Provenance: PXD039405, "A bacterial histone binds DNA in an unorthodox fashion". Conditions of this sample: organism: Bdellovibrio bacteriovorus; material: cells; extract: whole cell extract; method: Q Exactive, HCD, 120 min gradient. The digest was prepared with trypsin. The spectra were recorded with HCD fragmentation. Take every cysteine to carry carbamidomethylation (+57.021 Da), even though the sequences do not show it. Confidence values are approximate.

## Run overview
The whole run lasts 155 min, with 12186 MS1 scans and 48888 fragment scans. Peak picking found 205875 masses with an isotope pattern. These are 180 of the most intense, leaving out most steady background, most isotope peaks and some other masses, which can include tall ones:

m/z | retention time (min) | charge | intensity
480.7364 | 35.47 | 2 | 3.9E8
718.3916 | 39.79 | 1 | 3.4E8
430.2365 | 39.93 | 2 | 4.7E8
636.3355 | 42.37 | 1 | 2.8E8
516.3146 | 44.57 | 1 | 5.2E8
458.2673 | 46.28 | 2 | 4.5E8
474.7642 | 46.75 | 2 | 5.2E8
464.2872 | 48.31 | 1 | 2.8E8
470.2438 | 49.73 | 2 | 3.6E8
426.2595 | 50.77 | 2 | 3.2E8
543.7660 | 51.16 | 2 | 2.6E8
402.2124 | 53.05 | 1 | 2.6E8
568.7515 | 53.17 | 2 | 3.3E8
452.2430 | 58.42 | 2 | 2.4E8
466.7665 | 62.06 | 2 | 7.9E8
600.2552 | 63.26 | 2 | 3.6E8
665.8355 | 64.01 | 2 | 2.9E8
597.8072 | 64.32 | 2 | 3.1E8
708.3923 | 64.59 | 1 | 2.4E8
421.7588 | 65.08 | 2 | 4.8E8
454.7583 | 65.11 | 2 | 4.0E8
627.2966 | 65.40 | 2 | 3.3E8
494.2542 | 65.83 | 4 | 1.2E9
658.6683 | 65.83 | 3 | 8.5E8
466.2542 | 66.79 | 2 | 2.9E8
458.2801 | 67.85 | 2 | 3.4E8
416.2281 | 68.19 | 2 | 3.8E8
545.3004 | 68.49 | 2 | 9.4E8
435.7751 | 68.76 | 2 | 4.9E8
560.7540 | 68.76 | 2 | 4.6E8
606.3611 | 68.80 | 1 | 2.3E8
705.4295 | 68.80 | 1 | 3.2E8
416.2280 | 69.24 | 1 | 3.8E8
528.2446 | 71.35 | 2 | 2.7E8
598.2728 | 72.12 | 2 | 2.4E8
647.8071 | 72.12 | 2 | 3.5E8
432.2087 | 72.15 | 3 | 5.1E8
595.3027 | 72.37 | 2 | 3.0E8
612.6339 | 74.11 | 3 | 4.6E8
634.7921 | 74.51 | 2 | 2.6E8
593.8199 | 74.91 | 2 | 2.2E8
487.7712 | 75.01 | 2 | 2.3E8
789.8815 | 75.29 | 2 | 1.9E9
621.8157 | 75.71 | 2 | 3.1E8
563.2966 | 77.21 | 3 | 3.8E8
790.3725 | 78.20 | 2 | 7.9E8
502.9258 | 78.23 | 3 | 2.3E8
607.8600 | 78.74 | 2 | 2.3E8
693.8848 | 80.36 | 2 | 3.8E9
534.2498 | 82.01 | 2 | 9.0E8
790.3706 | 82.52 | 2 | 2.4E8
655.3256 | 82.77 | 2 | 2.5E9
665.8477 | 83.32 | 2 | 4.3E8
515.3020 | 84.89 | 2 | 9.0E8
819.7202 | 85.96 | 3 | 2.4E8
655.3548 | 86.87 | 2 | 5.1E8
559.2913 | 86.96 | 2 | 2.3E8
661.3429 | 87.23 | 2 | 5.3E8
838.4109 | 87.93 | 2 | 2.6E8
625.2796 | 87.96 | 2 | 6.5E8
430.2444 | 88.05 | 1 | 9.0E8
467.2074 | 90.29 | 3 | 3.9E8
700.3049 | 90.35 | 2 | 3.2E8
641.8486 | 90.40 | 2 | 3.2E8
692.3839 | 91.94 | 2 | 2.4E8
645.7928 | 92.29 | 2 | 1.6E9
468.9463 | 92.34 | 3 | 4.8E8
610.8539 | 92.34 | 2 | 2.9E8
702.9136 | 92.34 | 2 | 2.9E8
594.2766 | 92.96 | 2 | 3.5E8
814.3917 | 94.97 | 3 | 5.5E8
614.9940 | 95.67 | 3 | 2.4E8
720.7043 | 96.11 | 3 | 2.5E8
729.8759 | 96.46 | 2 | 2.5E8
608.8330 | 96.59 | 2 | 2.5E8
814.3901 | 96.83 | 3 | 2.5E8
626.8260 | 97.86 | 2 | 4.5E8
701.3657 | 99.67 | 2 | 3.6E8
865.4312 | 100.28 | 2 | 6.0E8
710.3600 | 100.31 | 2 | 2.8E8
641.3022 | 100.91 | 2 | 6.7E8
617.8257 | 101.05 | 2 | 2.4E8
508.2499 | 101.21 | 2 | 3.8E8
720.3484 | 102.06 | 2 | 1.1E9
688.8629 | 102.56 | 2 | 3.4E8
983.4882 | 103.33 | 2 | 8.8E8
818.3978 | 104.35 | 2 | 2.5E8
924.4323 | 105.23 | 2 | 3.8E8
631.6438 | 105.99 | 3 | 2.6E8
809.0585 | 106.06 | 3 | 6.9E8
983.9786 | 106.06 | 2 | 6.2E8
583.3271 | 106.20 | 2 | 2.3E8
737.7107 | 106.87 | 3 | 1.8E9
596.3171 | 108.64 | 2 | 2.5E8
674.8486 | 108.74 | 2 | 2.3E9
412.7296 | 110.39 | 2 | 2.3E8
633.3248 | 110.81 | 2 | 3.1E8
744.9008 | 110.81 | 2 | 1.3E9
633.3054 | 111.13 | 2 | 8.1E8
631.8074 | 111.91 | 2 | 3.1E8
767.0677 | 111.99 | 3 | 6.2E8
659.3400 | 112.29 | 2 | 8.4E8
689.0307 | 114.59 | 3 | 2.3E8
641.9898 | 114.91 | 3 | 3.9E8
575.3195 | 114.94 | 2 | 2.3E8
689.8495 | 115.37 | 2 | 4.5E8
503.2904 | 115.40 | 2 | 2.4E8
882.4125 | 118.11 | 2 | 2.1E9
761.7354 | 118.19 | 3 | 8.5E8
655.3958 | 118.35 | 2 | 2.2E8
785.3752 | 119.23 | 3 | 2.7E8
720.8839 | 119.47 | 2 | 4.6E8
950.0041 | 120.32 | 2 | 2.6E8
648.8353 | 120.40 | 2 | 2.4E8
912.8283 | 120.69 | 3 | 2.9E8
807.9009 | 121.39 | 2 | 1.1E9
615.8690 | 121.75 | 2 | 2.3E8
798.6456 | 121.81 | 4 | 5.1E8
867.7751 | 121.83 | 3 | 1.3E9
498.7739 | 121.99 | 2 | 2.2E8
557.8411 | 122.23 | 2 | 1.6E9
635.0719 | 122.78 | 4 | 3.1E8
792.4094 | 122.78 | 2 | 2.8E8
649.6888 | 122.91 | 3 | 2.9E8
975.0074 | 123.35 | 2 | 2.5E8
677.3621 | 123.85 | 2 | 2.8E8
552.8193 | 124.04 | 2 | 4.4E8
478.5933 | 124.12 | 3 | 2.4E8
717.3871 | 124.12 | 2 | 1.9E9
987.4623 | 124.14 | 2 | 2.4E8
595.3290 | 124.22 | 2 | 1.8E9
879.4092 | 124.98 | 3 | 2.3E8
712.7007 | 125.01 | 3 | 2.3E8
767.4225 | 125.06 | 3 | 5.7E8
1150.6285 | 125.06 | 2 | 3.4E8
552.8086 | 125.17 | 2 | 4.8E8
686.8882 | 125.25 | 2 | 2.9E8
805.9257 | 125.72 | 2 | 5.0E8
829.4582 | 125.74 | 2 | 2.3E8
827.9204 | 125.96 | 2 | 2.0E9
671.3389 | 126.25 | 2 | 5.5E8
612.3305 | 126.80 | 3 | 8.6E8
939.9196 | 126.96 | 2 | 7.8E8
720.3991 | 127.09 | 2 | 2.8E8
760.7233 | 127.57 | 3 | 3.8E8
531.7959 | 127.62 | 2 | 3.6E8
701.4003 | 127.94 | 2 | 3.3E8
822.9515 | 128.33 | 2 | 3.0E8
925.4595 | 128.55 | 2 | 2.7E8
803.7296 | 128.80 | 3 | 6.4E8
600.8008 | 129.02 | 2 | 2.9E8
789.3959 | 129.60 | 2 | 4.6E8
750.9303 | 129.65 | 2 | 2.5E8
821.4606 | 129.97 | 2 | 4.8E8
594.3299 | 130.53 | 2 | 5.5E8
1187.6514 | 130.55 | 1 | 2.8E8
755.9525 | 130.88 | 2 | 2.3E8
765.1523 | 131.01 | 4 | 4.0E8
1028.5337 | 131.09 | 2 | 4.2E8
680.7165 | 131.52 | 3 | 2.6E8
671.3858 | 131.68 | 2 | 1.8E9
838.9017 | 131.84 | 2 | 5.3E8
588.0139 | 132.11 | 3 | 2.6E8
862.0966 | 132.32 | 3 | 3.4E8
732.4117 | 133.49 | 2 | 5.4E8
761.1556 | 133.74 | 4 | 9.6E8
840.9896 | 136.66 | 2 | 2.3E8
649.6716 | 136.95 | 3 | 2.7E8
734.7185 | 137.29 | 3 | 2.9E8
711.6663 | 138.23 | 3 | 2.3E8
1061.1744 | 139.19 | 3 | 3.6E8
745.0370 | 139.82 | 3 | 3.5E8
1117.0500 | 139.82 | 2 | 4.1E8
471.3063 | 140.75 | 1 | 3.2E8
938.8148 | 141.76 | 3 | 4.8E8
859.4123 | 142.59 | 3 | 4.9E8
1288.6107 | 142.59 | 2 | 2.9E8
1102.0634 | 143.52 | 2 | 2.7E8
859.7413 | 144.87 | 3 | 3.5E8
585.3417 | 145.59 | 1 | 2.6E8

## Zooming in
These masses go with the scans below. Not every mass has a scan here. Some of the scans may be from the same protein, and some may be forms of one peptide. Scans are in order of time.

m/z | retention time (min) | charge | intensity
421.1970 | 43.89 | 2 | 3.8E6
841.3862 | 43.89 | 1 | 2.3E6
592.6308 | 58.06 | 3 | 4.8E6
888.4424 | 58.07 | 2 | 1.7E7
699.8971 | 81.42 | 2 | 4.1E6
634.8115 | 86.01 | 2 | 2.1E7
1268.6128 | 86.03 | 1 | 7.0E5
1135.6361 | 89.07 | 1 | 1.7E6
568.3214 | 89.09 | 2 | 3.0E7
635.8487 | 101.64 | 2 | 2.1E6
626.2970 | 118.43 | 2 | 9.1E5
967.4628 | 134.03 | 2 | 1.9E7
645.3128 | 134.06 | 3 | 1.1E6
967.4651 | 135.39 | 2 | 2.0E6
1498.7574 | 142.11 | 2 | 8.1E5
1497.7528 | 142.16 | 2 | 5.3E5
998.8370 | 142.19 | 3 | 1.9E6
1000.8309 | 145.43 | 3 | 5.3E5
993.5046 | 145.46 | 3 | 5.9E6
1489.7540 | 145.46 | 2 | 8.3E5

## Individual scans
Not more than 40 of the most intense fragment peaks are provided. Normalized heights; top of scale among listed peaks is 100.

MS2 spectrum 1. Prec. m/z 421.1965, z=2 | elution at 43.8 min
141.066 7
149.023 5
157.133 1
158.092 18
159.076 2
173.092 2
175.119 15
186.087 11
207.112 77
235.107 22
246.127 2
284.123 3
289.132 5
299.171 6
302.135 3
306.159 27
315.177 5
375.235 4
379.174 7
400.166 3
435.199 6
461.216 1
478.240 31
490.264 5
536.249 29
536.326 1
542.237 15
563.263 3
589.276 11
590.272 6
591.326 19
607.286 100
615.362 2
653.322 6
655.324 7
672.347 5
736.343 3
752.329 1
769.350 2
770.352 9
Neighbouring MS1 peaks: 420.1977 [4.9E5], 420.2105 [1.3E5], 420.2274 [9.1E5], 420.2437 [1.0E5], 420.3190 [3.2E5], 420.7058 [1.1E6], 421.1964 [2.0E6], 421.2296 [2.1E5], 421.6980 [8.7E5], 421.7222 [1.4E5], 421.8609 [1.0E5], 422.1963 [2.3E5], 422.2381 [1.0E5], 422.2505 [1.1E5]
Fragment ions: 175.12 [y1 +R], 306.16 [y2 +M], 435.20 [y3 +E], 536.25 [y4 +T], 607.29 [y5 +A], 770.35 [y6 +Y], 235.11 [b2 +AY], 158.09 [y1-NH3], 289.13 [y2-NH3], 589.28 [y5-H2O], 207.11 [a2], 173.09 [int(AT)], 284.12 [int(ATE-H2O)], 302.14 [int(ATE)]
Hits:
* AYATEMR (near certain)
Source protein: Methyl-accepting chemotaxis protein (mcp, Q6MNZ1)
Apparently also in the isolation window: NAIYGM[Oxidation]R (2+), giving 186.09 [b2], 299.17 [b3], 379.17 [y3], 542.24 [y4], 655.32 [y5]

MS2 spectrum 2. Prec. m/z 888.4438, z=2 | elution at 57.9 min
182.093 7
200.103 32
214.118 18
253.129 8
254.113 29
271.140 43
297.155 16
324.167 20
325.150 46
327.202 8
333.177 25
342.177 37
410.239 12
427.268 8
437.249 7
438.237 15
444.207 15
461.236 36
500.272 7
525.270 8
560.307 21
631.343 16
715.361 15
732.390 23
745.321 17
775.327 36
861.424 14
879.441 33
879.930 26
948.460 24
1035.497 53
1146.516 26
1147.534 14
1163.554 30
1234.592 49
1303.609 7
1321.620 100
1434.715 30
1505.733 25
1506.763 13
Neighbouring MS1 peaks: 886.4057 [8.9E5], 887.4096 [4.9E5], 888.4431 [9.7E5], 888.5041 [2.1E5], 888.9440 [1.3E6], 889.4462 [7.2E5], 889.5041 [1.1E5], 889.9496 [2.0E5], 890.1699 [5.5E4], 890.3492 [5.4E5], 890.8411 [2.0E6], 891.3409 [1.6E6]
Fragment ions: 333.18 [y3 +GEK], 461.24 [y4 +Q], 560.31 [y5 +V], 631.34 [y6 +A], 732.39 [y7 +T], 861.42 [y8 +E], 948.46 [y9 +S], 1035.50 [y10 +S], 1163.55 [y11 +Q], 1234.59 [y12 +A], 1321.62 [y13 +S], 1434.72 [y14 +L], 1505.73 [y15 +A], 200.10 [b2 +QA], 271.14 [b3 +A], 342.18 [b4 +A], 444.21 [y4-NH3], 715.36 [y7-NH3], 1146.52 [y11-NH3], 1303.61 [y13-H2O], 182.09 [b2-H2O], 253.13 [b3-H2O], 254.11 [b3-NH3], 324.17 [b4-H2O], 325.15 [b4-NH3], 437.25 [b5-H2O], 438.24 [b5-NH3], 525.27 [b6-NH3], 879.44 [precursor-H2O++], 879.93 [precursor-NH3++], 214.12 [int(AAA)], 327.20 [int(AAAL)]
Hits:
* QAAALSAQSSETAVQGEK (near certain)
Source protein: Methyl-accepting chemotaxis protein (mcp, Q6MNZ1)

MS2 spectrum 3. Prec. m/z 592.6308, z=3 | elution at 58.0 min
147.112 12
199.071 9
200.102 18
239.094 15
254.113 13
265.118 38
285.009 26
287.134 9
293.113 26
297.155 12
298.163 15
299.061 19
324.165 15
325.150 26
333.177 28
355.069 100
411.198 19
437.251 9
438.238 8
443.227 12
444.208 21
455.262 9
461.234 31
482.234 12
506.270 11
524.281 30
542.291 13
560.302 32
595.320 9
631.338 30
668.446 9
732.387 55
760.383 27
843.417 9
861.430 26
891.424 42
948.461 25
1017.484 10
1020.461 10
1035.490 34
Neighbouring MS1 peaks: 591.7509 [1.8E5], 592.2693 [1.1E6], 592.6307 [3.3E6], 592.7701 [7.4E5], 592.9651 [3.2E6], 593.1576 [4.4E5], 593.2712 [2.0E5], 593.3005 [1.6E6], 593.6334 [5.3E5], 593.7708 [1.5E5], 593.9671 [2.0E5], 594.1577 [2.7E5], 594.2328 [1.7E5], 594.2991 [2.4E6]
The same neutral mass as scan 2, at another charge and at about the same time. Shared peaks include that scan's y3, y4, y5, y6, y7, y8, y9 and y10.
Fragment ions: 147.11 [y1 +K], 333.18 [y3 +GE], 461.23 [y4 +Q], 560.30 [y5 +V], 631.34 [y6 +A], 732.39 [y7 +T], 861.43 [y8 +E], 948.46 [y9 +S], 1035.49 [y10 +S], 200.10 [b2 +QA], 455.26 [b5 +AAL], 542.29 [b6 +S], 443.23 [y4-H2O], 444.21 [y4-NH3], 843.42 [y8-H2O], 1017.48 [y10-H2O], 254.11 [b3-NH3], 324.17 [b4-H2O], 325.15 [b4-NH3], 437.25 [b5-H2O], 438.24 [b5-NH3], 524.28 [b6-H2O], 595.32 [b7-H2O], 287.13 [int(SAQ)]
Hits:
* QAAALSAQSSETAVQGEK (near certain)
Source protein: Methyl-accepting chemotaxis protein (mcp, Q6MNZ1)

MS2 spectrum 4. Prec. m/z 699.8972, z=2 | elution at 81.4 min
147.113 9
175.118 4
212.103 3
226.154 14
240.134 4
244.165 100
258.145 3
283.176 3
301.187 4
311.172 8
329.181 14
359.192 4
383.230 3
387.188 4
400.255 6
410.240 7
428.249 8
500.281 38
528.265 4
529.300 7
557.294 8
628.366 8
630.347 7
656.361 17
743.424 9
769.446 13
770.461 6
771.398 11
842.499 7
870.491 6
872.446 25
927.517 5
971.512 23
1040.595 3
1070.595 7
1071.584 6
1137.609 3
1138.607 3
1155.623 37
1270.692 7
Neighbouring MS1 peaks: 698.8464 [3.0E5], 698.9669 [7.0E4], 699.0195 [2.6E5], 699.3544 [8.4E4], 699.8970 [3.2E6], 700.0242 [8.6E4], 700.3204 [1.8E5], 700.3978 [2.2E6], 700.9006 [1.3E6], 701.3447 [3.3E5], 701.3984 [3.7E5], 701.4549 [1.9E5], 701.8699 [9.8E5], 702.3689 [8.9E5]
Fragment ions: 147.11 [y1 +K], 244.17 [y2 +P], 359.19 [y3 +D], 529.30 [y5 +GI], 630.35 [y6 +T], 743.42 [y7 +I], 842.50 [y8 +V], 1270.69 [y12], 557.29 [b5], 656.36 [b6 +V], 769.45 [b7 +I], 870.49 [b8 +T], 927.52 [b9 +G], 1040.60 [b10 +I], 1155.62 [b11 +D], 226.15 [y2-H2O], 1137.61 [b11-H2O], 1138.61 [b11-NH3], 387.19 [int(TGID)]
Hits:
* KGEELVITGIDPK (very likely)
Source protein: Methyl-accepting chemotaxis protein (mcp, Q6MNZ1)
Apparently also in the isolation window: VGTAVVTGVDPVER (2+), giving 175.12 [y1], 258.15 [b3], 329.18 [b4], 428.25 [b5], 500.28 [y4], 628.37 [b7], 771.40 [y7], 872.45 [y8], 971.51 [y9]

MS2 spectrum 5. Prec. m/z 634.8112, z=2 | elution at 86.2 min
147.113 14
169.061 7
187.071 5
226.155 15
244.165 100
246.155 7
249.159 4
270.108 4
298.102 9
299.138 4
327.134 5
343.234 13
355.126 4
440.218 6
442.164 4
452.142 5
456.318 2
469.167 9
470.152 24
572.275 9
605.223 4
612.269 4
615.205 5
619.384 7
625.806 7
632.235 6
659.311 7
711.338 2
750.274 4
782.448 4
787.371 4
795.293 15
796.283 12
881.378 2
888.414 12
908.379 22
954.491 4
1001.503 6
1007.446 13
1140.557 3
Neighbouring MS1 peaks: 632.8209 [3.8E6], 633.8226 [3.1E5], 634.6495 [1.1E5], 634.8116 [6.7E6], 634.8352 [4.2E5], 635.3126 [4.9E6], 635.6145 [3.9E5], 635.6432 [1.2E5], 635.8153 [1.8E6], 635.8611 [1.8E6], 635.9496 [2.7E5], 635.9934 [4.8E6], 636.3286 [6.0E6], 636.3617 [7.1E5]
Fragment ions: 147.11 [y1 +K], 244.17 [y2 +P], 343.23 [y3 +V], 456.32 [y4 +L], 619.38 [y5 +Y], 782.45 [y6 +Y], 954.49 [y8 +GD], 1140.56 [y10 +GE], 226.16 [y2-H2O], 169.06 [b2-NH3], 298.10 [b3-NH3], 355.13 [b4-NH3], 469.17 [b5-H2O], 470.15 [b5-NH3], 632.24 [b6-H2O], 795.29 [b7-H2O], 796.28 [b7-NH3], 908.38 [b8-H2O], 1007.45 [b9-H2O], 625.81 [precursor-H2O++], 187.07 [int(GE)], 299.14 [int(YY-CO)], 327.13 [int(YY)], 440.22 [int(YYL)]
Hits:
* QGEGDYYLVPK (near certain)
Source protein: Methyl-accepting chemotaxis protein (mcp, Q6MNZ1)

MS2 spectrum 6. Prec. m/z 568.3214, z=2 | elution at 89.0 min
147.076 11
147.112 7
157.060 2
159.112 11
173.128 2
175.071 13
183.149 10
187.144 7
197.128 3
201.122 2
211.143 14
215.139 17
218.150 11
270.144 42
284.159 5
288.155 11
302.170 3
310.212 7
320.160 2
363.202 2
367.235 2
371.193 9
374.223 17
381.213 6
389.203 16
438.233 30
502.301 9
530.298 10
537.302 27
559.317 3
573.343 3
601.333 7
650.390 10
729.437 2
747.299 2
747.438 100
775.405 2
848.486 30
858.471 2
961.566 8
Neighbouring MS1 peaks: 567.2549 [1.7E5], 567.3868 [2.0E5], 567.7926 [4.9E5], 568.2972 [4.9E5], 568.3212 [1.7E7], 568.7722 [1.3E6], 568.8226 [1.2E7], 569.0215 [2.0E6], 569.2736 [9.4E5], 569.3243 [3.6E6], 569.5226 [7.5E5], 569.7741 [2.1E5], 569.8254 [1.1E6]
Fragment ions: 147.11 [y1 +K], 218.15 [y2 +A], 381.21 [y3 +Y], 438.23 [y4 +G], 537.30 [y5 +V], 650.39 [y6 +L], 747.44 [y7 +P], 374.22 [y7++], 848.49 [y8 +T], 961.57 [y9 +L], 175.07 [b2 +SS], 288.16 [b3 +L], 389.20 [b4 +T], 201.12 [y2-NH3], 363.20 [y3-H2O], 157.06 [b2-H2O], 270.14 [b3-H2O], 371.19 [b4-H2O], 147.08 [a2], 559.32 [precursor-H2O++], 183.15 [int(PL-CO)], 187.14 [int(LT-CO)], 197.13 [int(LT-H2O)], 211.14 [int(PL)], 215.14 [int(LT)], 284.16 [int(SLT-H2O)], 302.17 [int(SLT)], 310.21 [int(PLV)], 320.16 [int(VGY)], 367.24 [int(PLVG)], 530.30 [int(PLVGY)], 601.33 [int(PLVGYA)]
Hits:
* SSLTPLVGYAK (near certain)
Source protein: Methyl-accepting chemotaxis protein (mcp, Q6MNZ1)

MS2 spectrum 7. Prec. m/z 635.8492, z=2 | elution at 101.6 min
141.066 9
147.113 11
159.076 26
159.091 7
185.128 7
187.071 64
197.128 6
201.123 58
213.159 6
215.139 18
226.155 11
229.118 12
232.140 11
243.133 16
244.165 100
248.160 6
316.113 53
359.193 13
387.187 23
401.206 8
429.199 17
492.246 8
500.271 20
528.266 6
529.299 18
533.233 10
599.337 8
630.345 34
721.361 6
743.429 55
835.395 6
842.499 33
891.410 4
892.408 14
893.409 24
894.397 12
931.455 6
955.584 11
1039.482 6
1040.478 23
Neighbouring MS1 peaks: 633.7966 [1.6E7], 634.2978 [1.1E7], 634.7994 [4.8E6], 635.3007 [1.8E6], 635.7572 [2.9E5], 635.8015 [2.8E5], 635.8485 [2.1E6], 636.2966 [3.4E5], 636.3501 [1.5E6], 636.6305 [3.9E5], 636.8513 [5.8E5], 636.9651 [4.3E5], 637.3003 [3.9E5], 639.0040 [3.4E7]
Compared with scan 4, the neutral mass is about 128.10 Da lighter. The peaks in common include that scan's y1, y2, y3, y5, y6, y7 and y8. Moved by the same mass: that scan's b5 to 429.20 (b4 here), b6 to 528.27 (b5 here).
Fragment ions: 147.11 [y1 +K], 244.17 [y2 +P], 359.19 [y3 +D], 529.30 [y5 +GI], 630.35 [y6 +T], 743.43 [y7 +I], 842.50 [y8 +V], 955.58 [y9 +L], 187.07 [b2 +GE], 316.11 [b3 +E], 429.20 [b4 +L], 528.27 [b5 +V], 226.16 [y2-H2O], 159.08 [a2], 401.21 [a4], 500.27 [a5], 197.13 [int(IT-H2O)], 201.12 [int(ID-CO)], 213.16 [int(LV)], 215.14 [int(IT)], 229.12 [int(ID)], 243.13 [int(EL)], 387.19 [int(TGID)]
Hits:
* GEELVITGIDPK (near certain)
Source protein: Methyl-accepting chemotaxis protein (mcp, Q6MNZ1)

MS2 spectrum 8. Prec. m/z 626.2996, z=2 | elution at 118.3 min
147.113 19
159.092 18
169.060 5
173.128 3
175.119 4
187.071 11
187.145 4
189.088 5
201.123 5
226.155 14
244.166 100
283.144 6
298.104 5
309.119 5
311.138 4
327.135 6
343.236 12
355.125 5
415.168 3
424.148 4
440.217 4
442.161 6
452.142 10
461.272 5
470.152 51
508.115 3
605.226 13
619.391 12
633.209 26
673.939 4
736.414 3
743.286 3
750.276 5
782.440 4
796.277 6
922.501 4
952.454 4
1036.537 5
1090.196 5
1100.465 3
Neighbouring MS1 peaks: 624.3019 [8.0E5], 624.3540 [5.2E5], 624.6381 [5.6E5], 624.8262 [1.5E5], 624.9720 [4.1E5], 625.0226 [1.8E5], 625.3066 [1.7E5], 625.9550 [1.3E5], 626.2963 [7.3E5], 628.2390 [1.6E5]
Relative to scan 5, this peptide measures about 17.02 Da lighter. Shared peaks include scan 5's y1, y2, y3, y5 and y6.
Fragment ions: 147.11 [y1 +K], 244.17 [y2 +P], 343.24 [y3 +V], 619.39 [y5 +YL], 782.44 [y6 +Y], 169.06 [b2 +[Gln->pyro-Glu]-QG], 298.10 [b3 +E], 355.13 [b4 +G], 470.15 [b5 +D], 633.21 [b6 +Y], 796.28 [b7 +Y], 226.16 [y2-H2O], 452.14 [b5-H2O], 187.07 [int(GE)], 327.14 [int(YY)], 440.22 [int(YYL)], 442.16 [int(DYY)]
Hits:
* [Gln->pyro-Glu]-QGEGDYYLVPK (near certain)
Source protein: Methyl-accepting chemotaxis protein (mcp, Q6MNZ1)

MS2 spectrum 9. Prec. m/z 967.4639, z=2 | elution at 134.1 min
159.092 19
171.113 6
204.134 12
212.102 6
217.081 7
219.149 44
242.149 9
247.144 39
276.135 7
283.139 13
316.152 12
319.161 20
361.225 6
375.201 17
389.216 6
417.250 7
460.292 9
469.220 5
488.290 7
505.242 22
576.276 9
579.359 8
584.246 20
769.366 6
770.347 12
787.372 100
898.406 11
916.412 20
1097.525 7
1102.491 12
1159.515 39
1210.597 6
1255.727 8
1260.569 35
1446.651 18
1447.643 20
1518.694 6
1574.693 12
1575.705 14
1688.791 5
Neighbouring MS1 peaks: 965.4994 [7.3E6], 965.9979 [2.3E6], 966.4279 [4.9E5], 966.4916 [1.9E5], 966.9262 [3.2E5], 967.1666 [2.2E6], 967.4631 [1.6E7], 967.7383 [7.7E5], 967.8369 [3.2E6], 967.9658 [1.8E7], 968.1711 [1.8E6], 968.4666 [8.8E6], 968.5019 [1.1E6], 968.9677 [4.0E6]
Fragment ions: 204.13 [y2 +GK], 319.16 [y3 +D], 505.24 [y4 +W], 576.28 [y5 +A], 787.37 [y7 +PN], 916.41 [y8 +E], 1102.49 [y9 +W], 1159.52 [y10 +G], 1260.57 [y11 +T], 1446.65 [y12 +W], 1574.69 [y14 +GA], 247.14 [b2 +FV], 417.25 [b4 +IG], 488.29 [b5 +A], 769.37 [y7-H2O], 770.35 [y7-NH3], 898.41 [y8-H2O], 219.15 [a2], 460.29 [a5], 171.11 [int(IG)], 212.10 [int(PN)], 242.15 [int(IGA)], 283.14 [int(PNA)], 469.22 [int(PNAW)], 584.25 [int(PNAWD)], 159.09 [imm(W)], 1447.64 [y12 iso1], 1575.71 [y14 iso1]
Hits:
* FVIGAWTGWEPNAWDGK (near certain)
Source protein: Methyl-accepting chemotaxis protein (mcp, Q6MNZ1)

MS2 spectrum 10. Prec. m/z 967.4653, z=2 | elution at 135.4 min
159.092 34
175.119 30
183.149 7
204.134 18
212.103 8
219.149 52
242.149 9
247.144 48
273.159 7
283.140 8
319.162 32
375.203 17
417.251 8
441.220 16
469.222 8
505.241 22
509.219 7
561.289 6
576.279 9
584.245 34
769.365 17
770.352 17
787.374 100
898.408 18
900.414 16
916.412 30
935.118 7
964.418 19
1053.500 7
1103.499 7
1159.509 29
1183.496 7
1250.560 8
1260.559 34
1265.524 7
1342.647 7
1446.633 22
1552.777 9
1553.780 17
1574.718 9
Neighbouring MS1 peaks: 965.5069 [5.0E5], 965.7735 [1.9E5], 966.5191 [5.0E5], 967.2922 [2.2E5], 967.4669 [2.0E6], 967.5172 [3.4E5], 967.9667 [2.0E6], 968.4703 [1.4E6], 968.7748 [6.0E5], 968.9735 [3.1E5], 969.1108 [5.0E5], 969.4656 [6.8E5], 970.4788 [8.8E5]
Same precursor as scan 9. The peaks in common include scan 9's y4, y5, y7, y8, y10, y11, y12 and y14.
Fragment ions: 204.13 [y2 +GK], 319.16 [y3 +D], 505.24 [y4 +W], 576.28 [y5 +A], 787.37 [y7 +PN], 916.41 [y8 +E], 1159.51 [y10 +GW], 1260.56 [y11 +T], 1446.63 [y12 +W], 1574.72 [y14 +GA], 247.14 [b2 +FV], 417.25 [b4 +IG], 769.37 [y7-H2O], 770.35 [y7-NH3], 898.41 [y8-H2O], 219.15 [a2], 212.10 [int(PN)], 242.15 [int(IGA)], 283.14 [int(PNA)], 469.22 [int(PNAW)], 584.25 [int(PNAWD)], 159.09 [imm(W)]
Hits:
* FVIGAWTGWEPNAWDGK (near certain)
Source protein: Methyl-accepting chemotaxis protein (mcp, Q6MNZ1)

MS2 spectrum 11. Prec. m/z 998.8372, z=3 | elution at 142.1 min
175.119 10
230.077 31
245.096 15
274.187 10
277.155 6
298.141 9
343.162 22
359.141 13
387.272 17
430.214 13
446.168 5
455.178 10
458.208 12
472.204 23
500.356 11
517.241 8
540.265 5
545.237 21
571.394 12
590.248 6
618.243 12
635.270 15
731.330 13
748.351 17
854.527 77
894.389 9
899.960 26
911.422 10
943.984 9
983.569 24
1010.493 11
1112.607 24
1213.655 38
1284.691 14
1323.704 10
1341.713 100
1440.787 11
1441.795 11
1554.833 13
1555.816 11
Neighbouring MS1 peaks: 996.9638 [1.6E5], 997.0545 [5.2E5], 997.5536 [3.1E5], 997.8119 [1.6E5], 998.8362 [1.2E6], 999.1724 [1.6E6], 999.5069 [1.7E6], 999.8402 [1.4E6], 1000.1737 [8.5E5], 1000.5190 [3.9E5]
Fragment ions: 175.12 [y1 +R], 274.19 [y2 +V], 387.27 [y3 +I], 500.36 [y4 +L], 571.39 [y5 +A], 854.53 [y7 +PW], 983.57 [y8 +E], 1112.61 [y9 +E], 1213.66 [y10 +T], 1284.69 [y11 +A], 1341.71 [y12 +G], 1440.79 [y13 +V], 1554.83 [y14 +N], 899.96 [y16++ +PM[Oxidation]], 230.08 [b2 +DN], 343.16 [b3 +L], 472.20 [b4 +E], 635.27 [b5 +Y], 748.35 [b6 +L], 911.42 [b7 +Y], 1010.49 [b8 +V], 1323.70 [y12-H2O], 455.18 [b4-NH3], 618.24 [b5-NH3], 731.33 [b6-NH3], 894.39 [b7-NH3], 245.10 [int(PM[Oxidation])], 277.16 [int(YL)], 359.14 [int(PM[Oxidation]N)], 446.17 [int(SPM[Oxidation]N)], 458.21 [int(PM[Oxidation]NV)], 1441.80 [y13 iso1]
Hits:
* DNLEYLYVVSPM[Oxidation]NVGATEEPWALIVR (near certain)
Source protein: Methyl-accepting chemotaxis protein (mcp, Q6MNZ1)

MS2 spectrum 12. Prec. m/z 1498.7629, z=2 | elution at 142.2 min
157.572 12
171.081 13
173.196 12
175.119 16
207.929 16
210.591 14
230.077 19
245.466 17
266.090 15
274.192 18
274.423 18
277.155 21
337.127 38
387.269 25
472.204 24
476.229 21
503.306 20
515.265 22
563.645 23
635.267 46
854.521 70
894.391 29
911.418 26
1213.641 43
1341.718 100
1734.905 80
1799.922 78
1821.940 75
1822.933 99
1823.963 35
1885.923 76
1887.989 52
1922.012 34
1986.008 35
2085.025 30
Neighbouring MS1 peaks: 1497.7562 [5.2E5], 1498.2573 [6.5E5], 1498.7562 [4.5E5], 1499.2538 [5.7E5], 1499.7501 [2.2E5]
Fragment ions: 175.12 [y1 +R], 274.19 [y2 +V], 387.27 [y3 +I], 854.52 [y7], 1213.64 [y10 +TEE], 1341.72 [y12 +GA], 1885.92 [y17], 230.08 [b2 +DN], 472.20 [b4 +LE], 635.27 [b5 +Y], 911.42 [b7 +LY], 1821.94 [y17-CH4SO], 894.39 [b7-NH3], 1822.93 [y17-CH4SO iso1]
Hits:
* DNLEYLYVVSPM[Oxidation]NVGATEEPWALIVR picked at isotope +2 (toss-up)
* DNLEYLYVVSPM[Oxidation]N[Deamidated]VGATEEPWALIVR picked at isotope +1 (long shot)
Source protein: Methyl-accepting chemotaxis protein (mcp, Q6MNZ1)

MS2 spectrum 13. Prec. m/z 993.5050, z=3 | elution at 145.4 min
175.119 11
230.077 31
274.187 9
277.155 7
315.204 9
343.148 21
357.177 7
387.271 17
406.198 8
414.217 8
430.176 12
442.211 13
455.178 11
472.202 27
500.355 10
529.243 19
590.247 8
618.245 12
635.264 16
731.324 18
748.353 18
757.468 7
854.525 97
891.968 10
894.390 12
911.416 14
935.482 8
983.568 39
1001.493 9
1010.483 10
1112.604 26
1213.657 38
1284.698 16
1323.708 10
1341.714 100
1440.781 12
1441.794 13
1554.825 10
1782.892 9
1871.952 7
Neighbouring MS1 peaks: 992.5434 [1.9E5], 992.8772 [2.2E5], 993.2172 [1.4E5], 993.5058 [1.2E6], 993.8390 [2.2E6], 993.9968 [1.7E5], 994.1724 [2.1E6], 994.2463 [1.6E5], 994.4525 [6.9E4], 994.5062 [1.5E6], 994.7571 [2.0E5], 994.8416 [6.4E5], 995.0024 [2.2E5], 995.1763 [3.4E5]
Relative to scan 11, the neutral mass is about 16.00 Da lighter. Shared peaks include that scan's y7, y8, y9, y10, y11, y12, y13 and y14. Moved by the same mass, divided by the ion's charge: that scan's y16++ to 891.97.
Fragment ions: 175.12 [y1 +R], 274.19 [y2 +V], 387.27 [y3 +I], 500.36 [y4 +L], 757.47 [y6 +WA], 854.53 [y7 +P], 983.57 [y8 +E], 1112.60 [y9 +E], 1213.66 [y10 +T], 1284.70 [y11 +A], 1341.71 [y12 +G], 1440.78 [y13 +V], 1554.83 [y14 +N], 891.97 [y16++ +PM], 935.48 [y17++ +S], 230.08 [b2 +DN], 472.20 [b4 +LE], 635.26 [b5 +Y], 748.35 [b6 +L], 911.42 [b7 +Y], 1010.48 [b8 +V], 1323.71 [y12-H2O], 455.18 [b4-NH3], 618.25 [b5-NH3], 731.32 [b6-NH3], 894.39 [b7-NH3], 277.16 [int(YL)], 357.18 [int(NLE)], 406.20 [int(LEY)], 430.18 [int(SPMN)], 442.21 [int(PMNV)], 1441.79 [y13 iso1]
Hits:
* DNLEYLYVVSPMNVGATEEPWALIVR (near certain)
Source protein: Methyl-accepting chemotaxis protein (mcp, Q6MNZ1)

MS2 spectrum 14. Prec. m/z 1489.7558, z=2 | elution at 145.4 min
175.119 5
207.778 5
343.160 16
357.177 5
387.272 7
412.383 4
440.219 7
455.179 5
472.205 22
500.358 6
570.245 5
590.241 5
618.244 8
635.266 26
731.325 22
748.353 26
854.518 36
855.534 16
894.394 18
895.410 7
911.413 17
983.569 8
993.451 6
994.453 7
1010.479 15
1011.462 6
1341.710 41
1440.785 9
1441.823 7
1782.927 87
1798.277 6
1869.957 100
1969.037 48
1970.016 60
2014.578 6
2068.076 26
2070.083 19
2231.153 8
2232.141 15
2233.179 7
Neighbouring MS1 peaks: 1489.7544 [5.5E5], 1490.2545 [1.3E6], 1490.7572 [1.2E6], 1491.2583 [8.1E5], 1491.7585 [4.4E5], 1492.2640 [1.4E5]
Same neutral mass as scan 13, at another charge and at about the same time. Recurring here: scan 13's b8, y1, y3, y4, y7, y8, y12 and y13.
Fragment ions: 175.12 [y1 +R], 387.27 [y3 +IV], 500.36 [y4 +L], 854.52 [y7 +PWA], 983.57 [y8 +E], 1341.71 [y12], 1440.79 [y13 +V], 1782.93 [y16 +PMN], 1869.96 [y17 +S], 1969.04 [y18 +V], 2068.08 [y19 +V], 2231.15 [y20 +Y], 343.16 [b3 +DNL], 472.21 [b4 +E], 635.27 [b5 +Y], 748.35 [b6 +L], 911.41 [b7 +Y], 1010.48 [b8 +V], 455.18 [b4-NH3], 618.24 [b5-NH3], 731.33 [b6-NH3], 894.39 [b7-NH3], 993.45 [b8-NH3], 357.18 [int(NLE)], 440.22 [int(YLY)], 994.45 [b8-NH3 iso1], 2232.14 [y20 iso1]
Hits:
* DNLEYLYVVSPMNVGATEEPWALIVR (near certain)
Source protein: Methyl-accepting chemotaxis protein (mcp, Q6MNZ1)

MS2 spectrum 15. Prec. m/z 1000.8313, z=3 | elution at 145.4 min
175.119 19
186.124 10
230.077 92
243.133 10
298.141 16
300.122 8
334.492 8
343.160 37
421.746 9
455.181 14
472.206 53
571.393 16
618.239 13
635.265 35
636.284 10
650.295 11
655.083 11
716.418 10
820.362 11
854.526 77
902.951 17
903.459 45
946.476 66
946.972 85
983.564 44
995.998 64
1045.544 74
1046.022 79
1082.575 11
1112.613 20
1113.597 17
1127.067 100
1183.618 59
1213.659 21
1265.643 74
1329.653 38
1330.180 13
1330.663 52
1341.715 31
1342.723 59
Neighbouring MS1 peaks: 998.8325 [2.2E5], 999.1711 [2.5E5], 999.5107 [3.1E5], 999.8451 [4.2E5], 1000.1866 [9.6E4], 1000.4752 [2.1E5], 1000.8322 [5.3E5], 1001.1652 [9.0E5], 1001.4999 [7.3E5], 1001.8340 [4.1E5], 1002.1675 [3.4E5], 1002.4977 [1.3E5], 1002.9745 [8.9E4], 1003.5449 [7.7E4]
Fragment ions: no assignments
Hits: unassigned

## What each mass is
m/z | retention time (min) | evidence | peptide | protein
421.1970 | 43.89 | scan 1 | AYATEMR | mcp
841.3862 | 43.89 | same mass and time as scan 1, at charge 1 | AYATEMR | mcp
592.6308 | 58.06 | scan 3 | QAAALSAQSSETAVQGEK | mcp
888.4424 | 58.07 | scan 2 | QAAALSAQSSETAVQGEK | mcp
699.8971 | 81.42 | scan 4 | KGEELVITGIDPK | mcp
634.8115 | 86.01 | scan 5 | QGEGDYYLVPK | mcp
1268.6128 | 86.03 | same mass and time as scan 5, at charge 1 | QGEGDYYLVPK | mcp
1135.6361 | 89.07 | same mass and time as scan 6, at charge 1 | SSLTPLVGYAK | mcp
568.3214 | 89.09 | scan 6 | SSLTPLVGYAK | mcp
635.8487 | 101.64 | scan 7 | GEELVITGIDPK | mcp
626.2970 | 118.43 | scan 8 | [Gln->pyro-Glu]-QGEGDYYLVPK | mcp
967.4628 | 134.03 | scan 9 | FVIGAWTGWEPNAWDGK | mcp
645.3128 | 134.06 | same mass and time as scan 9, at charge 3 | FVIGAWTGWEPNAWDGK | mcp
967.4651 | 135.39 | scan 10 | FVIGAWTGWEPNAWDGK | mcp
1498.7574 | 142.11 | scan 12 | DNLEYLYVVSPM[Oxidation]NVGATEEPWALIVR picked at isotope +2 (uncertain) | mcp
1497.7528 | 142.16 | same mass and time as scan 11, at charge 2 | DNLEYLYVVSPM[Oxidation]NVGATEEPWALIVR | mcp
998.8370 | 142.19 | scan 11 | DNLEYLYVVSPM[Oxidation]NVGATEEPWALIVR | mcp
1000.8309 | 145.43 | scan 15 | unknown | -
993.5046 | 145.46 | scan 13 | DNLEYLYVVSPMNVGATEEPWALIVR | mcp
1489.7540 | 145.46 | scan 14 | DNLEYLYVVSPMNVGATEEPWALIVR | mcp

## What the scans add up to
- Scans 1, 2, 3, 4, 5, 6, 7, 8, 9, 10, 11, 12, 13 and 14: 8 peptides of Methyl-accepting chemotaxis protein (mcp, Q6MNZ1). These scans cover residues 52-58, 102-118, 145-166, 266-304 and 409-426 of its 634 residues.